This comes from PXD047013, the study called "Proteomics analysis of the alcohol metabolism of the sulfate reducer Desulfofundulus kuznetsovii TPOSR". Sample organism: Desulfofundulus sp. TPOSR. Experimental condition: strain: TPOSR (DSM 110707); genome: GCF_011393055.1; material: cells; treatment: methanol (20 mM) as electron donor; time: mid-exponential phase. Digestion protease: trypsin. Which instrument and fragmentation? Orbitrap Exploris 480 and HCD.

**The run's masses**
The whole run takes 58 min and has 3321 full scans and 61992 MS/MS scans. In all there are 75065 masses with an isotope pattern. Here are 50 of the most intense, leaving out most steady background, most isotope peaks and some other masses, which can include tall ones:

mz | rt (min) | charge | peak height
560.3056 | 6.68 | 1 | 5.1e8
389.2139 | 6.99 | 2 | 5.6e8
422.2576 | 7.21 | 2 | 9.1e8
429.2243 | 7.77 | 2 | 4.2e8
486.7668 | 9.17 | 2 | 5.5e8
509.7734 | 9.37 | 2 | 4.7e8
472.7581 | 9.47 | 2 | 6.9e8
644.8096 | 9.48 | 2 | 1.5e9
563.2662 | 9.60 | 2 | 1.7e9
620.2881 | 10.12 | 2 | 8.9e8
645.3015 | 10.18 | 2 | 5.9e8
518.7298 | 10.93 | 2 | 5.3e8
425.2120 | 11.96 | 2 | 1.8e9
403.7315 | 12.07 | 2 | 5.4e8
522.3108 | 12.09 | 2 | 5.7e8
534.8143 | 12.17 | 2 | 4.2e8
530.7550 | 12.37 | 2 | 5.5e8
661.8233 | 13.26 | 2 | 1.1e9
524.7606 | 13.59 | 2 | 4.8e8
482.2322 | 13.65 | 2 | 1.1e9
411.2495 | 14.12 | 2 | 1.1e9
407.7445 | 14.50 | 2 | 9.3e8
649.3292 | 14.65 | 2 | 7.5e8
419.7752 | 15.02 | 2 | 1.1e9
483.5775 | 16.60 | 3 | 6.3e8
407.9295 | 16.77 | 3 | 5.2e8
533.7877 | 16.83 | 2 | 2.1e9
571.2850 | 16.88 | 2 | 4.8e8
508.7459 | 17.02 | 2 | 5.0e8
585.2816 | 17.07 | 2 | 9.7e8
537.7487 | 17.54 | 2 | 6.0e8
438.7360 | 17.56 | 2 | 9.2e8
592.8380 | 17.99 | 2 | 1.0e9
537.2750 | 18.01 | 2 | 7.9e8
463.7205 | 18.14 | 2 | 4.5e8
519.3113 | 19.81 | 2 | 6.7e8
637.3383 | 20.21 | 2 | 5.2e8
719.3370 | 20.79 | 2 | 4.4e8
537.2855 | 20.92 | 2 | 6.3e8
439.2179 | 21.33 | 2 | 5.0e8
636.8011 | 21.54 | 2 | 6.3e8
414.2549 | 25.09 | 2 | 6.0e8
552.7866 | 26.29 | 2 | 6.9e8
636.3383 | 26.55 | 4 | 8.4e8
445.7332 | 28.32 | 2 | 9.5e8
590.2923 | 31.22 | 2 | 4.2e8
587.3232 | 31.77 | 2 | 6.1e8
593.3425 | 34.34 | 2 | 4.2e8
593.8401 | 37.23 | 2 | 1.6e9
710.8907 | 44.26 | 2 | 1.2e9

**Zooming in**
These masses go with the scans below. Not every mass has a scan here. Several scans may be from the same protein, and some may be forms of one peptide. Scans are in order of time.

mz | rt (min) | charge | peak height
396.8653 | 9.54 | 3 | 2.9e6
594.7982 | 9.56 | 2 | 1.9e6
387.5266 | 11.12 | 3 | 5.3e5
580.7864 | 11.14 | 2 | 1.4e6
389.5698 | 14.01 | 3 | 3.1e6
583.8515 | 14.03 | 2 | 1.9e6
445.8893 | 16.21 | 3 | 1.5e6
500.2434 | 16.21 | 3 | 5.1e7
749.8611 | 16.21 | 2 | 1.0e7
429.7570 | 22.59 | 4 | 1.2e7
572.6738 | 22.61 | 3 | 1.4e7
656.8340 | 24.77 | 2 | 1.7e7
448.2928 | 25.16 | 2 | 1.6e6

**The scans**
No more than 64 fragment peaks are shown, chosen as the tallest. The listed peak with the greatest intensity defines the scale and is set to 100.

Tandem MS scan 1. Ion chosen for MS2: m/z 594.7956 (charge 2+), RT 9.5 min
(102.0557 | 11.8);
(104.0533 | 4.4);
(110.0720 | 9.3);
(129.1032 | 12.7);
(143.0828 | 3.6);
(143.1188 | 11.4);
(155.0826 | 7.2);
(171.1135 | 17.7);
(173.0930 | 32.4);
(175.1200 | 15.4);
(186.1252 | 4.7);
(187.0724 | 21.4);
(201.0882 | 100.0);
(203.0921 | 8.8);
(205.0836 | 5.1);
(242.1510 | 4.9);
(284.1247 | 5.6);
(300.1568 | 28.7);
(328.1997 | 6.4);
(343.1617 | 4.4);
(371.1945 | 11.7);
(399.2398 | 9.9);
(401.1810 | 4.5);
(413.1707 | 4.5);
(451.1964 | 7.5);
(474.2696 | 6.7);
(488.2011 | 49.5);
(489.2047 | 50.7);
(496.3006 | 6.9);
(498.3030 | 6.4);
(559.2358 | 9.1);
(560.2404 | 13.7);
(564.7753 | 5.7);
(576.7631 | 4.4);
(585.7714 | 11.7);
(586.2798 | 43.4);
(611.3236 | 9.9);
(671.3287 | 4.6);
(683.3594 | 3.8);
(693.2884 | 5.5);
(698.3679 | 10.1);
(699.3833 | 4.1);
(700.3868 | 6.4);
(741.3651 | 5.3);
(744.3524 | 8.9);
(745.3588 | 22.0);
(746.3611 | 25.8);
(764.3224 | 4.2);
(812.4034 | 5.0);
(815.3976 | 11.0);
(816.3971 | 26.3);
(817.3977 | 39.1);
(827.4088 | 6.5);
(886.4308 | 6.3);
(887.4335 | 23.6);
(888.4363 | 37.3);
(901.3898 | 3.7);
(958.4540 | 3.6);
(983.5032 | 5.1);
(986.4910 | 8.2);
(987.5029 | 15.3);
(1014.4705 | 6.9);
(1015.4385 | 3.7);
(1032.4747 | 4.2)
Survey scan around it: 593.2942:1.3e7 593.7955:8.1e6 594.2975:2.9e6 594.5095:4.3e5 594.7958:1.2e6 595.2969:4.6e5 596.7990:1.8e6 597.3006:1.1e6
Proposed peptide: RDEYEAHIR
Reliability: 60%
Source protein: NADH-quinone oxidoreductase subunit F (SAMN02745219_03254, A0A1M6LVU7, Desulfofundulus thermosubterraneus), if the peptide is right
Identified fragments:
ion	m/z
imm E	102.06
imm H	110.07
y1	175.12
b3	401.18
b7^2	451.20
y4	496.30
precursor-NH3^2	586.28
b5	693.29
b6	764.32
b7	901.39
b8	1014.47
y8	1032.47

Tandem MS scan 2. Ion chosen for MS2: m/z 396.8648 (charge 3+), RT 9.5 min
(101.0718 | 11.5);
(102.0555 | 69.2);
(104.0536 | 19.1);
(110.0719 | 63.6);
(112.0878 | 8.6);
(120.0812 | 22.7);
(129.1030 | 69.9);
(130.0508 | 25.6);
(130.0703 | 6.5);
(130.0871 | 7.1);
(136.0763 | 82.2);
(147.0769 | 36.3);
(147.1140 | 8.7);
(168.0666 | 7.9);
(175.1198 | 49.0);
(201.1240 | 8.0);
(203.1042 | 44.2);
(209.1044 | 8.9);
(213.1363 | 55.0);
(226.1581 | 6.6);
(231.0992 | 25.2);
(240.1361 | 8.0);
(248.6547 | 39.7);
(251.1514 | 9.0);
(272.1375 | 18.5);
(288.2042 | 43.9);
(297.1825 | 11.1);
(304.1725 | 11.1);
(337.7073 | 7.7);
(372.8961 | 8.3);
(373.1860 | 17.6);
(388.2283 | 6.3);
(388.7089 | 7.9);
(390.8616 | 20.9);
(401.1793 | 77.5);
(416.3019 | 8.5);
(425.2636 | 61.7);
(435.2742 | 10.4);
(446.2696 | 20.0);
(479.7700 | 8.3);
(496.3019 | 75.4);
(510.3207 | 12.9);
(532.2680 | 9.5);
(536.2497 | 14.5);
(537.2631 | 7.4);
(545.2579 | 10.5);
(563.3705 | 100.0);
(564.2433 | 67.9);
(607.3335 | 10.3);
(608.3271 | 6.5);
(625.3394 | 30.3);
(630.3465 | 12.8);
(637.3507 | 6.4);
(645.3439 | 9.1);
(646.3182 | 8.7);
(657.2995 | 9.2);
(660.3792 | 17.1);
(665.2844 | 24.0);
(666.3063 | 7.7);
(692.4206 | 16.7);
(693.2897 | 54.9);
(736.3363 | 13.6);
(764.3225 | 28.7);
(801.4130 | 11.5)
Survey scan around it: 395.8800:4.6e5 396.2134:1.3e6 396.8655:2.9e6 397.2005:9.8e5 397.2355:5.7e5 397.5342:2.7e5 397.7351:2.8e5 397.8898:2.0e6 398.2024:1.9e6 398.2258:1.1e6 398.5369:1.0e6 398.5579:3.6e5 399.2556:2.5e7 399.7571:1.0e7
Proposed peptide: RDEYEAHIR
Reliability: 99%
Source protein: NADH-quinone oxidoreductase subunit F (SAMN02745219_03254, A0A1M6LVU7, Desulfofundulus thermosubterraneus)
Identified fragments:
ion	m/z
imm E	102.06
imm H	110.07
imm R-NH3	112.09
imm Y	136.08
y1	175.12
int AH	209.10
y3^2	213.14
y4^2	248.65
int HI	251.15
b2	272.14
y2	288.20
y5-H2O^2	304.17
a3	373.19
precursor-H2O^3	390.86
b3	401.18
y3	425.26
y4	496.30
a4	536.25
b4	564.24
y5-H2O	607.33
y5	625.34
b5	693.29
b6	764.32

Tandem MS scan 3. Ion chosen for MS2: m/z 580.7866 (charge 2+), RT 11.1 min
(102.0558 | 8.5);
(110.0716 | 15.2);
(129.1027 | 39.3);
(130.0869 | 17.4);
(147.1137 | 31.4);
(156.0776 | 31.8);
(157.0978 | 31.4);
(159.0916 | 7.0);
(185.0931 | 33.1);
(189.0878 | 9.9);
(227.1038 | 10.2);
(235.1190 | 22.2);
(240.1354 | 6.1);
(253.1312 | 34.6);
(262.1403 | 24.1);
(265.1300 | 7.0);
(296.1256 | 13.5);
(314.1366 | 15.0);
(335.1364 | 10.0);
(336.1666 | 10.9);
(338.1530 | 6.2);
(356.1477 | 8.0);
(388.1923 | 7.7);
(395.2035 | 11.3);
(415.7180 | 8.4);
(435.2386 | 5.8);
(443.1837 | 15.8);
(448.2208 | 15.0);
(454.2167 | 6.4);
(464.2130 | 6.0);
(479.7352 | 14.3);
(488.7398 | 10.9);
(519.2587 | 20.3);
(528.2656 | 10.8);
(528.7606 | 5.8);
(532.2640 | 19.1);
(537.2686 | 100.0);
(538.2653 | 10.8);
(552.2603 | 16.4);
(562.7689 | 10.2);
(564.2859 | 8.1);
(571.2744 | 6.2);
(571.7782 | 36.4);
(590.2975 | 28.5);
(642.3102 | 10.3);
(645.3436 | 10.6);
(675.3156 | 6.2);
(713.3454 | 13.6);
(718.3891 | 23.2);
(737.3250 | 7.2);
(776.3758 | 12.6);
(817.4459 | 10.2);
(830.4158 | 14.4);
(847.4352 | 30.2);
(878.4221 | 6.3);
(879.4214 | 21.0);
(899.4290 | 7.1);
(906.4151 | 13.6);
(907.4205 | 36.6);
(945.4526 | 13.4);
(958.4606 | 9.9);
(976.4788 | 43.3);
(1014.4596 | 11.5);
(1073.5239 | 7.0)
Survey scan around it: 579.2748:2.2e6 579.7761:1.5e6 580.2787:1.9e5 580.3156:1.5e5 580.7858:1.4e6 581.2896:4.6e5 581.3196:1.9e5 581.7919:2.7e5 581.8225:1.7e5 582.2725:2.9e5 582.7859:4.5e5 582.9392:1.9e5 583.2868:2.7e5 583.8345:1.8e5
Proposed peptide: SPEEKAAWDK
Reliability: 99%
Source protein: TRAP-type C4-dicarboxylate transport system, substrate-binding protein (SAMN02745219_00230, A0A1M6APT6, Desulfofundulus thermosubterraneus)
Identified fragments:
ion	m/z
imm E	102.06
y1-H2O	129.10
y1-NH3	130.09
y1	147.11
a2	157.10
imm W	159.09
b2	185.09
int PE	227.10
y2	262.14
b3-H2O	296.13
b3	314.14
int PEE	356.15
b4	443.18
y3	448.22
y8-H2O^2	479.74
y8^2	488.74
y4	519.26
y9-H2O^2	528.27
y9-NH3^2	528.76
y9^2	537.27
b5	571.27
precursor-H2O^2	571.78
y5	590.30
b6	642.31
b7	713.35
y6	718.39
y7-NH3	830.42
y7	847.44
b8	899.43
y8-H2O	958.46
y8	976.48
b9	1014.46
y9	1073.52

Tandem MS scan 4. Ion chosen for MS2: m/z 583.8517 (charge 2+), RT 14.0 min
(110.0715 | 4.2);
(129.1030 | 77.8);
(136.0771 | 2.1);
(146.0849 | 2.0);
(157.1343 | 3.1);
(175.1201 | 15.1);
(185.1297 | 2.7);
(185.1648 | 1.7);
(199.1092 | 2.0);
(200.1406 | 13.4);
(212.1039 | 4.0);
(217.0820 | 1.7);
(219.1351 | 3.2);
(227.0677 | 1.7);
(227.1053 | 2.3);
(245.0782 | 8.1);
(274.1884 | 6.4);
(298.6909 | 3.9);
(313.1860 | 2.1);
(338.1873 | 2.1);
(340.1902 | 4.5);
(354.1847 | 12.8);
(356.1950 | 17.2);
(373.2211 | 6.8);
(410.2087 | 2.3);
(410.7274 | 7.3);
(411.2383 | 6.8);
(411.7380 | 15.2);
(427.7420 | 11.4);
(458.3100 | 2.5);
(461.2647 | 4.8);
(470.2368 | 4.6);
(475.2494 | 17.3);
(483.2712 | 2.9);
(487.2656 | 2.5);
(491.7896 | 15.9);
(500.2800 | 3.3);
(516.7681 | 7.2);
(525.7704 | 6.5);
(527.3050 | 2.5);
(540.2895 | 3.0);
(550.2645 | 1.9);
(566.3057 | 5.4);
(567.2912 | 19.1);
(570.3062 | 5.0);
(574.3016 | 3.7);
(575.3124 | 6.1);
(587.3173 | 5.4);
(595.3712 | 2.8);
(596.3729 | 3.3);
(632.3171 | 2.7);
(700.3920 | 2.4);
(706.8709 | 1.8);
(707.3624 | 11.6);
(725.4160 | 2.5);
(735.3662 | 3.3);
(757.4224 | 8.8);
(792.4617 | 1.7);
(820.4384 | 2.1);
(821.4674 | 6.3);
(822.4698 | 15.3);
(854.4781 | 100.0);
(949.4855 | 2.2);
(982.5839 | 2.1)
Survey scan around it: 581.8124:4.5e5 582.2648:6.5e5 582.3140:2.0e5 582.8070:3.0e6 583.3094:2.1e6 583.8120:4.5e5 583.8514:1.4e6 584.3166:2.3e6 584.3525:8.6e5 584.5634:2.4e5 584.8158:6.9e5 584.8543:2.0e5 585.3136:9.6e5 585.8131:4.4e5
Proposed peptide: LAKPGLSPEVR
Reliability: 99%
Source protein: MotA/TolQ/ExbB proton channel family protein (GFC01_06540, A0A6N7IS20, Desulfofundulus thermobenzoicus)
Identified fragments:
ion	m/z
a2	157.13
y1	175.12
b2	185.13
y2	274.19
y8^2	427.74
y9-NH3^2	483.27
y9^2	491.79
y4	500.28
y10^2	527.31
y5	587.32
y6	700.39
y7	757.42
y8	854.48
y9	982.58

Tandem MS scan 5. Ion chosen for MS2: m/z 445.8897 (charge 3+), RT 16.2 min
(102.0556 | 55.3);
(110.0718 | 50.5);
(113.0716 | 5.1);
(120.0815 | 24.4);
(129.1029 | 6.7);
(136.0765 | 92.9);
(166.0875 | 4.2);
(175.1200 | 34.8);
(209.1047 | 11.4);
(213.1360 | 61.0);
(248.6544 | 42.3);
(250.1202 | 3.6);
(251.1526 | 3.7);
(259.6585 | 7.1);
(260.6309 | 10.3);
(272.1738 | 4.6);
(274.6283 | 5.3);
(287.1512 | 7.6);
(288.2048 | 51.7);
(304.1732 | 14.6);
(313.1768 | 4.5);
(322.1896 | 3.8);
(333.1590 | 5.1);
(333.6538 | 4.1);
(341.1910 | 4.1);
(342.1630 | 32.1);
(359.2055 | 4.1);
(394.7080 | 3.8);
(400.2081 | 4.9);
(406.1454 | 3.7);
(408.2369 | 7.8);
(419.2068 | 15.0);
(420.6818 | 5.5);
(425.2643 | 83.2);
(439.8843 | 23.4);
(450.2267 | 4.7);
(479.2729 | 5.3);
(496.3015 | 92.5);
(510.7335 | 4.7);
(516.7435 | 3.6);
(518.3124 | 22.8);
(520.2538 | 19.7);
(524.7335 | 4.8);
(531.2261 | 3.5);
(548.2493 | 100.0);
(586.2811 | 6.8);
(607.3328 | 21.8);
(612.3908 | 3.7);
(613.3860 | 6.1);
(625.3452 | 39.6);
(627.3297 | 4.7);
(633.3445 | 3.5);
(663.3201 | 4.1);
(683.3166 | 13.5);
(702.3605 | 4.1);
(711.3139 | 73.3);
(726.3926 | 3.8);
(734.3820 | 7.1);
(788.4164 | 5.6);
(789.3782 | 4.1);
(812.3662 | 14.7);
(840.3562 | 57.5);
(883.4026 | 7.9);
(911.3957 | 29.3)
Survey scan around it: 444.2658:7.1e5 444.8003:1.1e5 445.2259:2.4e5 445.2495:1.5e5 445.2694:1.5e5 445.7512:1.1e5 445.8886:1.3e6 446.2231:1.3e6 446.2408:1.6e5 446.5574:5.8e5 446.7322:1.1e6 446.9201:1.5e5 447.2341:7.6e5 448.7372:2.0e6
Relative to scan 2, the neutral mass is about 147.07 Da heavier. Recurring here: scan 2's y1, y2, y3, y3^2, y4, y4^2 and y5. Shifted by that mass: scan 2's b2 to 419.21 (b3 here), b3 to 548.25 (b4 here), b4 to 711.31 (b5 here), b5 to 840.36 (b6 here), b6 to 911.40 (b7 here).
Proposed peptide: FRDEYEAHIR
Reliability: 99%
Source protein: NADH-quinone oxidoreductase subunit F (SAMN02745219_03254, A0A1M6LVU7, Desulfofundulus thermosubterraneus)
Identified fragments:
ion	m/z
imm E	102.06
imm H	110.07
imm F	120.08
imm Y	136.08
y1	175.12
int AH	209.10
y3^2	213.14
y4^2	248.65
int HI	251.15
b4^2	274.63
b2-NH3	287.15
y2	288.20
y5^2	313.18
int AHI	322.19
y6^2	394.71
y3-NH3	408.24
b3	419.21
b6^2	420.68
y3	425.26
precursor-H2O^3	439.88
y7-H2O^2	450.23
y4-NH3	479.27
y4	496.30
y8^2	516.74
a4	520.25
b8^2	524.73
b4-NH3	531.23
b4	548.25
y9-NH3^2	586.28
y5-H2O	607.33
y5	625.35
a5	683.32
b5	711.31
y6	788.42
a6	812.37
b6	840.36
a7	883.40
b7	911.40

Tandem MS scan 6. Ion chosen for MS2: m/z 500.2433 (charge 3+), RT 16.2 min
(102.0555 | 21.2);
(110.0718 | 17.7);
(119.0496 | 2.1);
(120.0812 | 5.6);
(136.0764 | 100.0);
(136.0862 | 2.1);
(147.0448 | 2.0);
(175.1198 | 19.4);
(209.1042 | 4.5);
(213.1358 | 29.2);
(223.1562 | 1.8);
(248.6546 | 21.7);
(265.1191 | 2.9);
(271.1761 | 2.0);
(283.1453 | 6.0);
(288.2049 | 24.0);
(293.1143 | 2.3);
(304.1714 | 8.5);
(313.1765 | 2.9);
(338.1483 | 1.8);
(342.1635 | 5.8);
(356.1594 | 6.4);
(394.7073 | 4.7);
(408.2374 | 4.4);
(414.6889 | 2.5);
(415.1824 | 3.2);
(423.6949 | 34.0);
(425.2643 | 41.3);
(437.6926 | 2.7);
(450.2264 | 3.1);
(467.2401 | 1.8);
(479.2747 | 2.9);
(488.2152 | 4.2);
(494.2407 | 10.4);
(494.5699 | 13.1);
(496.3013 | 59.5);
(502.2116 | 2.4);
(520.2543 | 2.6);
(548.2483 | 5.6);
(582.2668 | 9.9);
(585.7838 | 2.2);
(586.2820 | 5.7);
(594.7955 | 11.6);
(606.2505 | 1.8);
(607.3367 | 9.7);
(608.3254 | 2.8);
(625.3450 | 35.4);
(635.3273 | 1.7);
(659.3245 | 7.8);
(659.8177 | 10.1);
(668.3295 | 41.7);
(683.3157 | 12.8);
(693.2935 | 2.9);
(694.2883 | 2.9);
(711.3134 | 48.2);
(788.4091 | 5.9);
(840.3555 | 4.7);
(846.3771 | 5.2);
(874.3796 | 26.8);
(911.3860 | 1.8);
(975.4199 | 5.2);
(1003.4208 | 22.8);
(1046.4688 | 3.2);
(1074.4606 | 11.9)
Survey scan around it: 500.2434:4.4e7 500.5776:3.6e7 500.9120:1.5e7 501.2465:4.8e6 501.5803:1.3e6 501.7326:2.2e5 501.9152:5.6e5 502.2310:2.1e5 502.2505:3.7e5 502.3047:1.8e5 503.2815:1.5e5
Compared with scan 5, this peptide measures about 163.06 Da heavier. The two peak together, so the shorter may have broken off the longer in the ion source. Recurring here: that scan's y3, y3^2, y4, y4^2, y5, y5^2, y6 and y6^2. Shifted by that mass, divided by the ion's charge: scan 5's b3 to 582.27 (b4 here), b4 to 711.31 (b5 here), b4^2 to 356.16 (b5^2 here), b5 to 874.38 (b6 here), b6 to 1003.42 (b7 here).
Proposed peptide: YFRDEYEAHIR
Reliability: 99%
Source protein: NADH-quinone oxidoreductase subunit F (SAMN02745219_03254, A0A1M6LVU7, Desulfofundulus thermosubterraneus)
Identified fragments:
ion	m/z
imm E	102.06
imm H	110.07
imm F	120.08
imm Y	136.08
y1	175.12
int AH	209.10
y3^2	213.14
y4^2	248.65
int EY-CO	265.12
y2-NH3	271.18
a2	283.15
y2	288.20
int EY	293.11
y5-H2O^2	304.17
y5^2	313.18
int EAH	338.15
b5^2	356.16
y6^2	394.71
y3-NH3	408.24
y3	425.26
b6^2	437.69
y7-H2O^2	450.23
b3	467.24
y4-NH3	479.27
precursor-H2O^3	494.24
precursor-NH3^3	494.57
y4	496.30
b7^2	502.21
int FRDE	548.25
b4	582.27
y9-H2O^2	585.78
y9-NH3^2	586.28
y9^2	594.80
y5-H2O	607.34
y5	625.35
y10-H2O^2	659.32
y10-NH3^2	659.82
y10^2	668.33
a5	683.32
b5-NH3	694.29
b5	711.31
y6	788.41
a6	846.38
b6	874.38
a7	975.42
b7	1003.42
a8	1046.47
b8	1074.46

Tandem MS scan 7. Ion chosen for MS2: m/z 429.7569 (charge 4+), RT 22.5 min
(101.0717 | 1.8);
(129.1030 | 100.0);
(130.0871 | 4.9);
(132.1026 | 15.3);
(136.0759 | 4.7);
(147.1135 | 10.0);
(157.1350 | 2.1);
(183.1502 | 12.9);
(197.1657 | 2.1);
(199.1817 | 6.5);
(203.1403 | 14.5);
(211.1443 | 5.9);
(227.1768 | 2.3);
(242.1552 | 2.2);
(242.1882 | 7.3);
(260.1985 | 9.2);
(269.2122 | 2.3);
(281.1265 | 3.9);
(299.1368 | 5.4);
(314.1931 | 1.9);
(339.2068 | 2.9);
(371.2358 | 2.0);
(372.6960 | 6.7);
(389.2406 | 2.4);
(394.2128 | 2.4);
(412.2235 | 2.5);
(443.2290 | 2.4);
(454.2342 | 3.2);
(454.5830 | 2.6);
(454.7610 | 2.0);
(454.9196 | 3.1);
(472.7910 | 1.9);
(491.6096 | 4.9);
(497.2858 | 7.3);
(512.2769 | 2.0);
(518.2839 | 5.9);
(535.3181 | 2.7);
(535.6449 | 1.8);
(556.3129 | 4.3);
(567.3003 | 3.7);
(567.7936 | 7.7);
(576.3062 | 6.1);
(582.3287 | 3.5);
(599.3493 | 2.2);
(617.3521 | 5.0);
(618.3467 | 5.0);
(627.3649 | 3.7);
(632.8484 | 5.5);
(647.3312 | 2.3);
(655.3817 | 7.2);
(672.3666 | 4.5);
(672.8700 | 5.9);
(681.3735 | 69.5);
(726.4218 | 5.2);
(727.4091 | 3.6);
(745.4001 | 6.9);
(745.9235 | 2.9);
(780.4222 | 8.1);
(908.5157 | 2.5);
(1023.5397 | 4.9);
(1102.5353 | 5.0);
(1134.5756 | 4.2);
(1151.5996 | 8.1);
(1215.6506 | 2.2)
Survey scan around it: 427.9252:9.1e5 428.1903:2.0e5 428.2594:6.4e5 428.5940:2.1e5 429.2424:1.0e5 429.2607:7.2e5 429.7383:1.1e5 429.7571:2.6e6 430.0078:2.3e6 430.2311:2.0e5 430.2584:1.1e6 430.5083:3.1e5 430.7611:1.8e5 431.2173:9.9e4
Proposed peptide: ILKPIQDKYVEELK
Reliability: 99%
Source protein: TRAP-type C4-dicarboxylate transport system, substrate-binding protein (SAMN02745219_00230, A0A1M6APT6, Desulfofundulus thermosubterraneus)
Identified fragments:
ion	m/z
imm Q	101.07
y1-H2O	129.10
y1-NH3	130.09
imm Y	136.08
y1	147.11
int PI-CO	183.15
a2	199.18
int PI	211.14
b2	227.18
y2-H2O	242.19
y2	260.20
int PIQ	339.21
y3-H2O	371.24
y3	389.24
int PIQD	454.23
y11^3	454.58
y7^2	454.76
y11^3 iso1	454.92
y12^3	497.29
y8^2	512.28
y4	518.28
y9-H2O^2	567.30
y9-NH3^2	567.79
y9^2	576.31
int PIQDK	582.33
y5-H2O	599.35
y5	617.35
y10^2	632.85
b11-H2O^2	655.38
y11-H2O^2	672.37
y11-NH3^2	672.87
y11^2	681.37
y6	780.42
y7	908.52
y8	1023.54
y9-NH3	1134.58
y9	1151.60

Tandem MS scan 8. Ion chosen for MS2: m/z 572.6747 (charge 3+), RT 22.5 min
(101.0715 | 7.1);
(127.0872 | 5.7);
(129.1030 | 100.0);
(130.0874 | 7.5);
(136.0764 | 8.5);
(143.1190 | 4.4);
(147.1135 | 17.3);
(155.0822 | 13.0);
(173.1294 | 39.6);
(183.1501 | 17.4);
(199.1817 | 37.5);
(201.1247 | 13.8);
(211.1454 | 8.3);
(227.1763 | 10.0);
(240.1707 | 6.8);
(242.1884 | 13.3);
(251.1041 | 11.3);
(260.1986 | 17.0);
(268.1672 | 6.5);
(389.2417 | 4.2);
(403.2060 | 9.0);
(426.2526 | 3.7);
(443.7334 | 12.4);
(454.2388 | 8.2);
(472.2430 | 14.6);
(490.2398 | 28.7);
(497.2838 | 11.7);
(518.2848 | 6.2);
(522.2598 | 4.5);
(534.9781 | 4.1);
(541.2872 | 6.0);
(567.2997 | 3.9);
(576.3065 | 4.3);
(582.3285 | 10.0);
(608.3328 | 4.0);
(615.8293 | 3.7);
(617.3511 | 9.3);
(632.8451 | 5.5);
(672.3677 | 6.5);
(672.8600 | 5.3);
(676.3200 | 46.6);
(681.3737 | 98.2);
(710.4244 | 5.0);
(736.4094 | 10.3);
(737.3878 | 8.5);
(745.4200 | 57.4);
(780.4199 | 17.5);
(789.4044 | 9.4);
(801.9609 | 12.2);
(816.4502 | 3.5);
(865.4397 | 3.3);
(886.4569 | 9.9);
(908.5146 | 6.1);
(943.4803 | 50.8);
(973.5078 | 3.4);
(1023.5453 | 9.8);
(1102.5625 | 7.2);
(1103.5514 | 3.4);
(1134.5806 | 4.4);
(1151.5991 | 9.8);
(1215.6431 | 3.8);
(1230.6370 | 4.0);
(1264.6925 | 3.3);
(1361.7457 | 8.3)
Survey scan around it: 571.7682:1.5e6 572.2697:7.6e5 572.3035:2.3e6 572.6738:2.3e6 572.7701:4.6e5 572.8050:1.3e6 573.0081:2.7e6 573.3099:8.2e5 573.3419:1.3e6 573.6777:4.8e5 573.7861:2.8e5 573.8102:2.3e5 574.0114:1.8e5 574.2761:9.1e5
The same neutral mass as scan 7, in a different charge state and at about the same time. Recurring here: that scan's y6, y7, y8, y9, y9^2, y10^2, y11^2 and y12^3.
Proposed peptide: ILKPIQDKYVEELK
Reliability: 99%
Source protein: TRAP-type C4-dicarboxylate transport system, substrate-binding protein (SAMN02745219_00230, A0A1M6APT6, Desulfofundulus thermosubterraneus)
Identified fragments:
ion	m/z
imm Q	101.07
y1-H2O	129.10
y1-NH3	130.09
imm Y	136.08
y1	147.11
int PI-CO	183.15
a2	199.18
int PI	211.15
b2	227.18
y2-H2O	242.19
y2	260.20
y3	389.24
y12^3	497.28
y4	518.28
y13^3	534.98
y9-H2O^2	567.30
y9^2	576.31
int PIQDK	582.33
y5	617.35
y10^2	632.85
y11-H2O^2	672.37
y11-NH3^2	672.86
y11^2	681.37
y12-H2O^2	736.41
y12^2	745.42
y6	780.42
y13^2	801.96
y7	908.51
y8	1023.55
y9-NH3	1134.58
y9	1151.60
y10	1264.69
y11	1361.75

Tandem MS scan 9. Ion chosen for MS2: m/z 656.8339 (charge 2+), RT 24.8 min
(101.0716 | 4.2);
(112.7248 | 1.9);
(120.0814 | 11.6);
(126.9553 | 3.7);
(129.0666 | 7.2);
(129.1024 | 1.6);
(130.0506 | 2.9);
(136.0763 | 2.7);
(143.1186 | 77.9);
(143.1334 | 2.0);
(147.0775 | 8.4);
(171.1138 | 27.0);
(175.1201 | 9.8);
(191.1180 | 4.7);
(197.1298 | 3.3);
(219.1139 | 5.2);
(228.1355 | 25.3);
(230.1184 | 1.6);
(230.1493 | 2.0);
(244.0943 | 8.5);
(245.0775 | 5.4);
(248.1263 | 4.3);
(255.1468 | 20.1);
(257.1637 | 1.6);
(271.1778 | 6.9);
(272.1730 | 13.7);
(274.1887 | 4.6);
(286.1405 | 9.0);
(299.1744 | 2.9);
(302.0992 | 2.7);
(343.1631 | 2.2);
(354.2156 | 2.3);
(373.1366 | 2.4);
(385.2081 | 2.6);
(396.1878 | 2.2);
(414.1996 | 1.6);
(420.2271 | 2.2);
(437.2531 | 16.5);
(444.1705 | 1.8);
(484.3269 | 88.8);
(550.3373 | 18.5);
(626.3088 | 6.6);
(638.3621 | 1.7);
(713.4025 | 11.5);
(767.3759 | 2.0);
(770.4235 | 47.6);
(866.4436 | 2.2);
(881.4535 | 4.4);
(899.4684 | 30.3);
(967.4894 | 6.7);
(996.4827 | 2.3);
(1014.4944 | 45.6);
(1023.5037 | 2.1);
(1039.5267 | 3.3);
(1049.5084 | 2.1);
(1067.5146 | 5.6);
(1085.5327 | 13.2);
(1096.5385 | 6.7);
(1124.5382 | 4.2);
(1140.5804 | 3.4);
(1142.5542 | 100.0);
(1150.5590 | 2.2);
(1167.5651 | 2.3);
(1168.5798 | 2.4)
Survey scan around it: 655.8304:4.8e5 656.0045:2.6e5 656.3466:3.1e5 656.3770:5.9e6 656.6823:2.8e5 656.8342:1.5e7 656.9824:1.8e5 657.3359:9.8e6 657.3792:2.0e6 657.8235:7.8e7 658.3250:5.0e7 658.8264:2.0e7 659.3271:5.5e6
Proposed peptide: AVGADEGYIYVR
Reliability: 99%
Source protein: NADH-quinone oxidoreductase subunit F (SAMN02745219_03254, A0A1M6LVU7, Desulfofundulus thermosubterraneus)
Identified fragments:
ion	m/z
int GA-CO	101.07
int GA	129.07
imm Y	136.08
a2	143.12
b2	171.11
y1	175.12
b3	228.14
int GAD	244.09
int DE	245.08
y2-NH3	257.16
a4	271.18
y2	274.19
b4	299.17
int DEG	302.10
int VGAD	343.16
int GADE	373.14
b5-H2O	396.19
b5	414.20
y3-NH3	420.23
y3	437.25
y4	550.34
y5	713.40
y6	770.42
y7-H2O	881.45
y7	899.47
y8-H2O	996.48
y8	1014.49
y9-H2O	1067.51
y9	1085.53
y10-H2O	1124.54
y10	1142.55

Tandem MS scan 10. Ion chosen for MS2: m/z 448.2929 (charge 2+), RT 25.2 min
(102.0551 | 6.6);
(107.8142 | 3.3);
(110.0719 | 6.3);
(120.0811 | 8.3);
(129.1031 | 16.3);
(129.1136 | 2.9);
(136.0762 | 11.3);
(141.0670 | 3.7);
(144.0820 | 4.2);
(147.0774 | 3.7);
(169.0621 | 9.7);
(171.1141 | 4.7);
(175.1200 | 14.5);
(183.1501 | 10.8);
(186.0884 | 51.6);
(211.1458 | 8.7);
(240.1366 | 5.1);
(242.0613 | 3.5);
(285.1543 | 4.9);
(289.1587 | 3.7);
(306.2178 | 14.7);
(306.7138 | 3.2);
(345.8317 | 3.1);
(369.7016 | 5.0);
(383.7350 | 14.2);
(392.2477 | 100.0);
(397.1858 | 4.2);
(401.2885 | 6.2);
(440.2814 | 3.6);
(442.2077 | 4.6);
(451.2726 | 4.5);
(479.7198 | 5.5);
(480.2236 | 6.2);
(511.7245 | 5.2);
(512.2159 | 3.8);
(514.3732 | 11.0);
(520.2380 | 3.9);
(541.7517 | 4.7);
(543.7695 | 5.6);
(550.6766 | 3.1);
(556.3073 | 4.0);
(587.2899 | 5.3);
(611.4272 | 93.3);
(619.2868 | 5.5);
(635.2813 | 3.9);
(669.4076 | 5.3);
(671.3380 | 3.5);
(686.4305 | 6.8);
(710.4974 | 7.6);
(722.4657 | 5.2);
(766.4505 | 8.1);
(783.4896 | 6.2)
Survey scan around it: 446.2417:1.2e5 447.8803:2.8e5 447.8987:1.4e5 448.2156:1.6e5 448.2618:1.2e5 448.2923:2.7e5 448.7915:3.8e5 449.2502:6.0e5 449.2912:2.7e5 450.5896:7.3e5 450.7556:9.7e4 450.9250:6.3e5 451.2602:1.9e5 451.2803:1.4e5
Proposed peptide: ANVPLIIR
Reliability: 98%
Source protein: a variant or close relative of NADH-quinone oxidoreductase subunit F (SAMN02745219_03254, A0A1M6LVU7, Desulfofundulus thermosubterraneus)
Identified fragments:
ion	m/z
imm R	129.11
b2-NH3	169.06
y1	175.12
b2	186.09
b3	285.15
y5^2	306.22
y3	401.29
y4	514.37
y5	611.43
y6	710.50

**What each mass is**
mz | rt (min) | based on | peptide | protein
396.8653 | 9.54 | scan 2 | RDEYEAHIR | NADH-quinone oxidoreductase subunit F (A0A1M6LVU7)
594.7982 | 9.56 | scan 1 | RDEYEAHIR (uncertain) | NADH-quinone oxidoreductase subunit F (A0A1M6LVU7), if the peptide is right
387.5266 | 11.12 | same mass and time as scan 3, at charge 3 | SPEEKAAWDK | TRAP-type C4-dicarboxylate transport system, substrate-binding protein (A0A1M6APT6)
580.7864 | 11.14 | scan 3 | SPEEKAAWDK | TRAP-type C4-dicarboxylate transport system, substrate-binding protein (A0A1M6APT6)
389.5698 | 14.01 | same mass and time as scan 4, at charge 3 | LAKPGLSPEVR | MotA/TolQ/ExbB proton channel family protein (A0A6N7IS20)
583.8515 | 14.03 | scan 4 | LAKPGLSPEVR | MotA/TolQ/ExbB proton channel family protein (A0A6N7IS20)
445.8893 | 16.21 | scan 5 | FRDEYEAHIR | NADH-quinone oxidoreductase subunit F (A0A1M6LVU7)
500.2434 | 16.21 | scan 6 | YFRDEYEAHIR | NADH-quinone oxidoreductase subunit F (A0A1M6LVU7)
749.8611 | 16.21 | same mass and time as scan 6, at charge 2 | YFRDEYEAHIR | NADH-quinone oxidoreductase subunit F (A0A1M6LVU7)
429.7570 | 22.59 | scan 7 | ILKPIQDKYVEELK | TRAP-type C4-dicarboxylate transport system, substrate-binding protein (A0A1M6APT6)
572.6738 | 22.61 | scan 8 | ILKPIQDKYVEELK | TRAP-type C4-dicarboxylate transport system, substrate-binding protein (A0A1M6APT6)
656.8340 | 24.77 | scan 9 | AVGADEGYIYVR | NADH-quinone oxidoreductase subunit F (A0A1M6LVU7)
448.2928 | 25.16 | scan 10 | ANVPLIIR | a variant or close relative of NADH-quinone oxidoreductase subunit F (A0A1M6LVU7)

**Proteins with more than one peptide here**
- Scans 2, 5, 6, 9 and 10: 5 peptides of NADH-quinone oxidoreductase subunit F (SAMN02745219_03254, A0A1M6LVU7, Desulfofundulus thermosubterraneus) or of its close relatives. Scan 1 may belong here too.
- Scans 3, 7 and 8: 2 peptides of TRAP-type C4-dicarboxylate transport system, substrate-binding protein (SAMN02745219_00230, A0A1M6APT6, Desulfofundulus thermosubterraneus). These scans cover residues 306-329 of its 352 residues.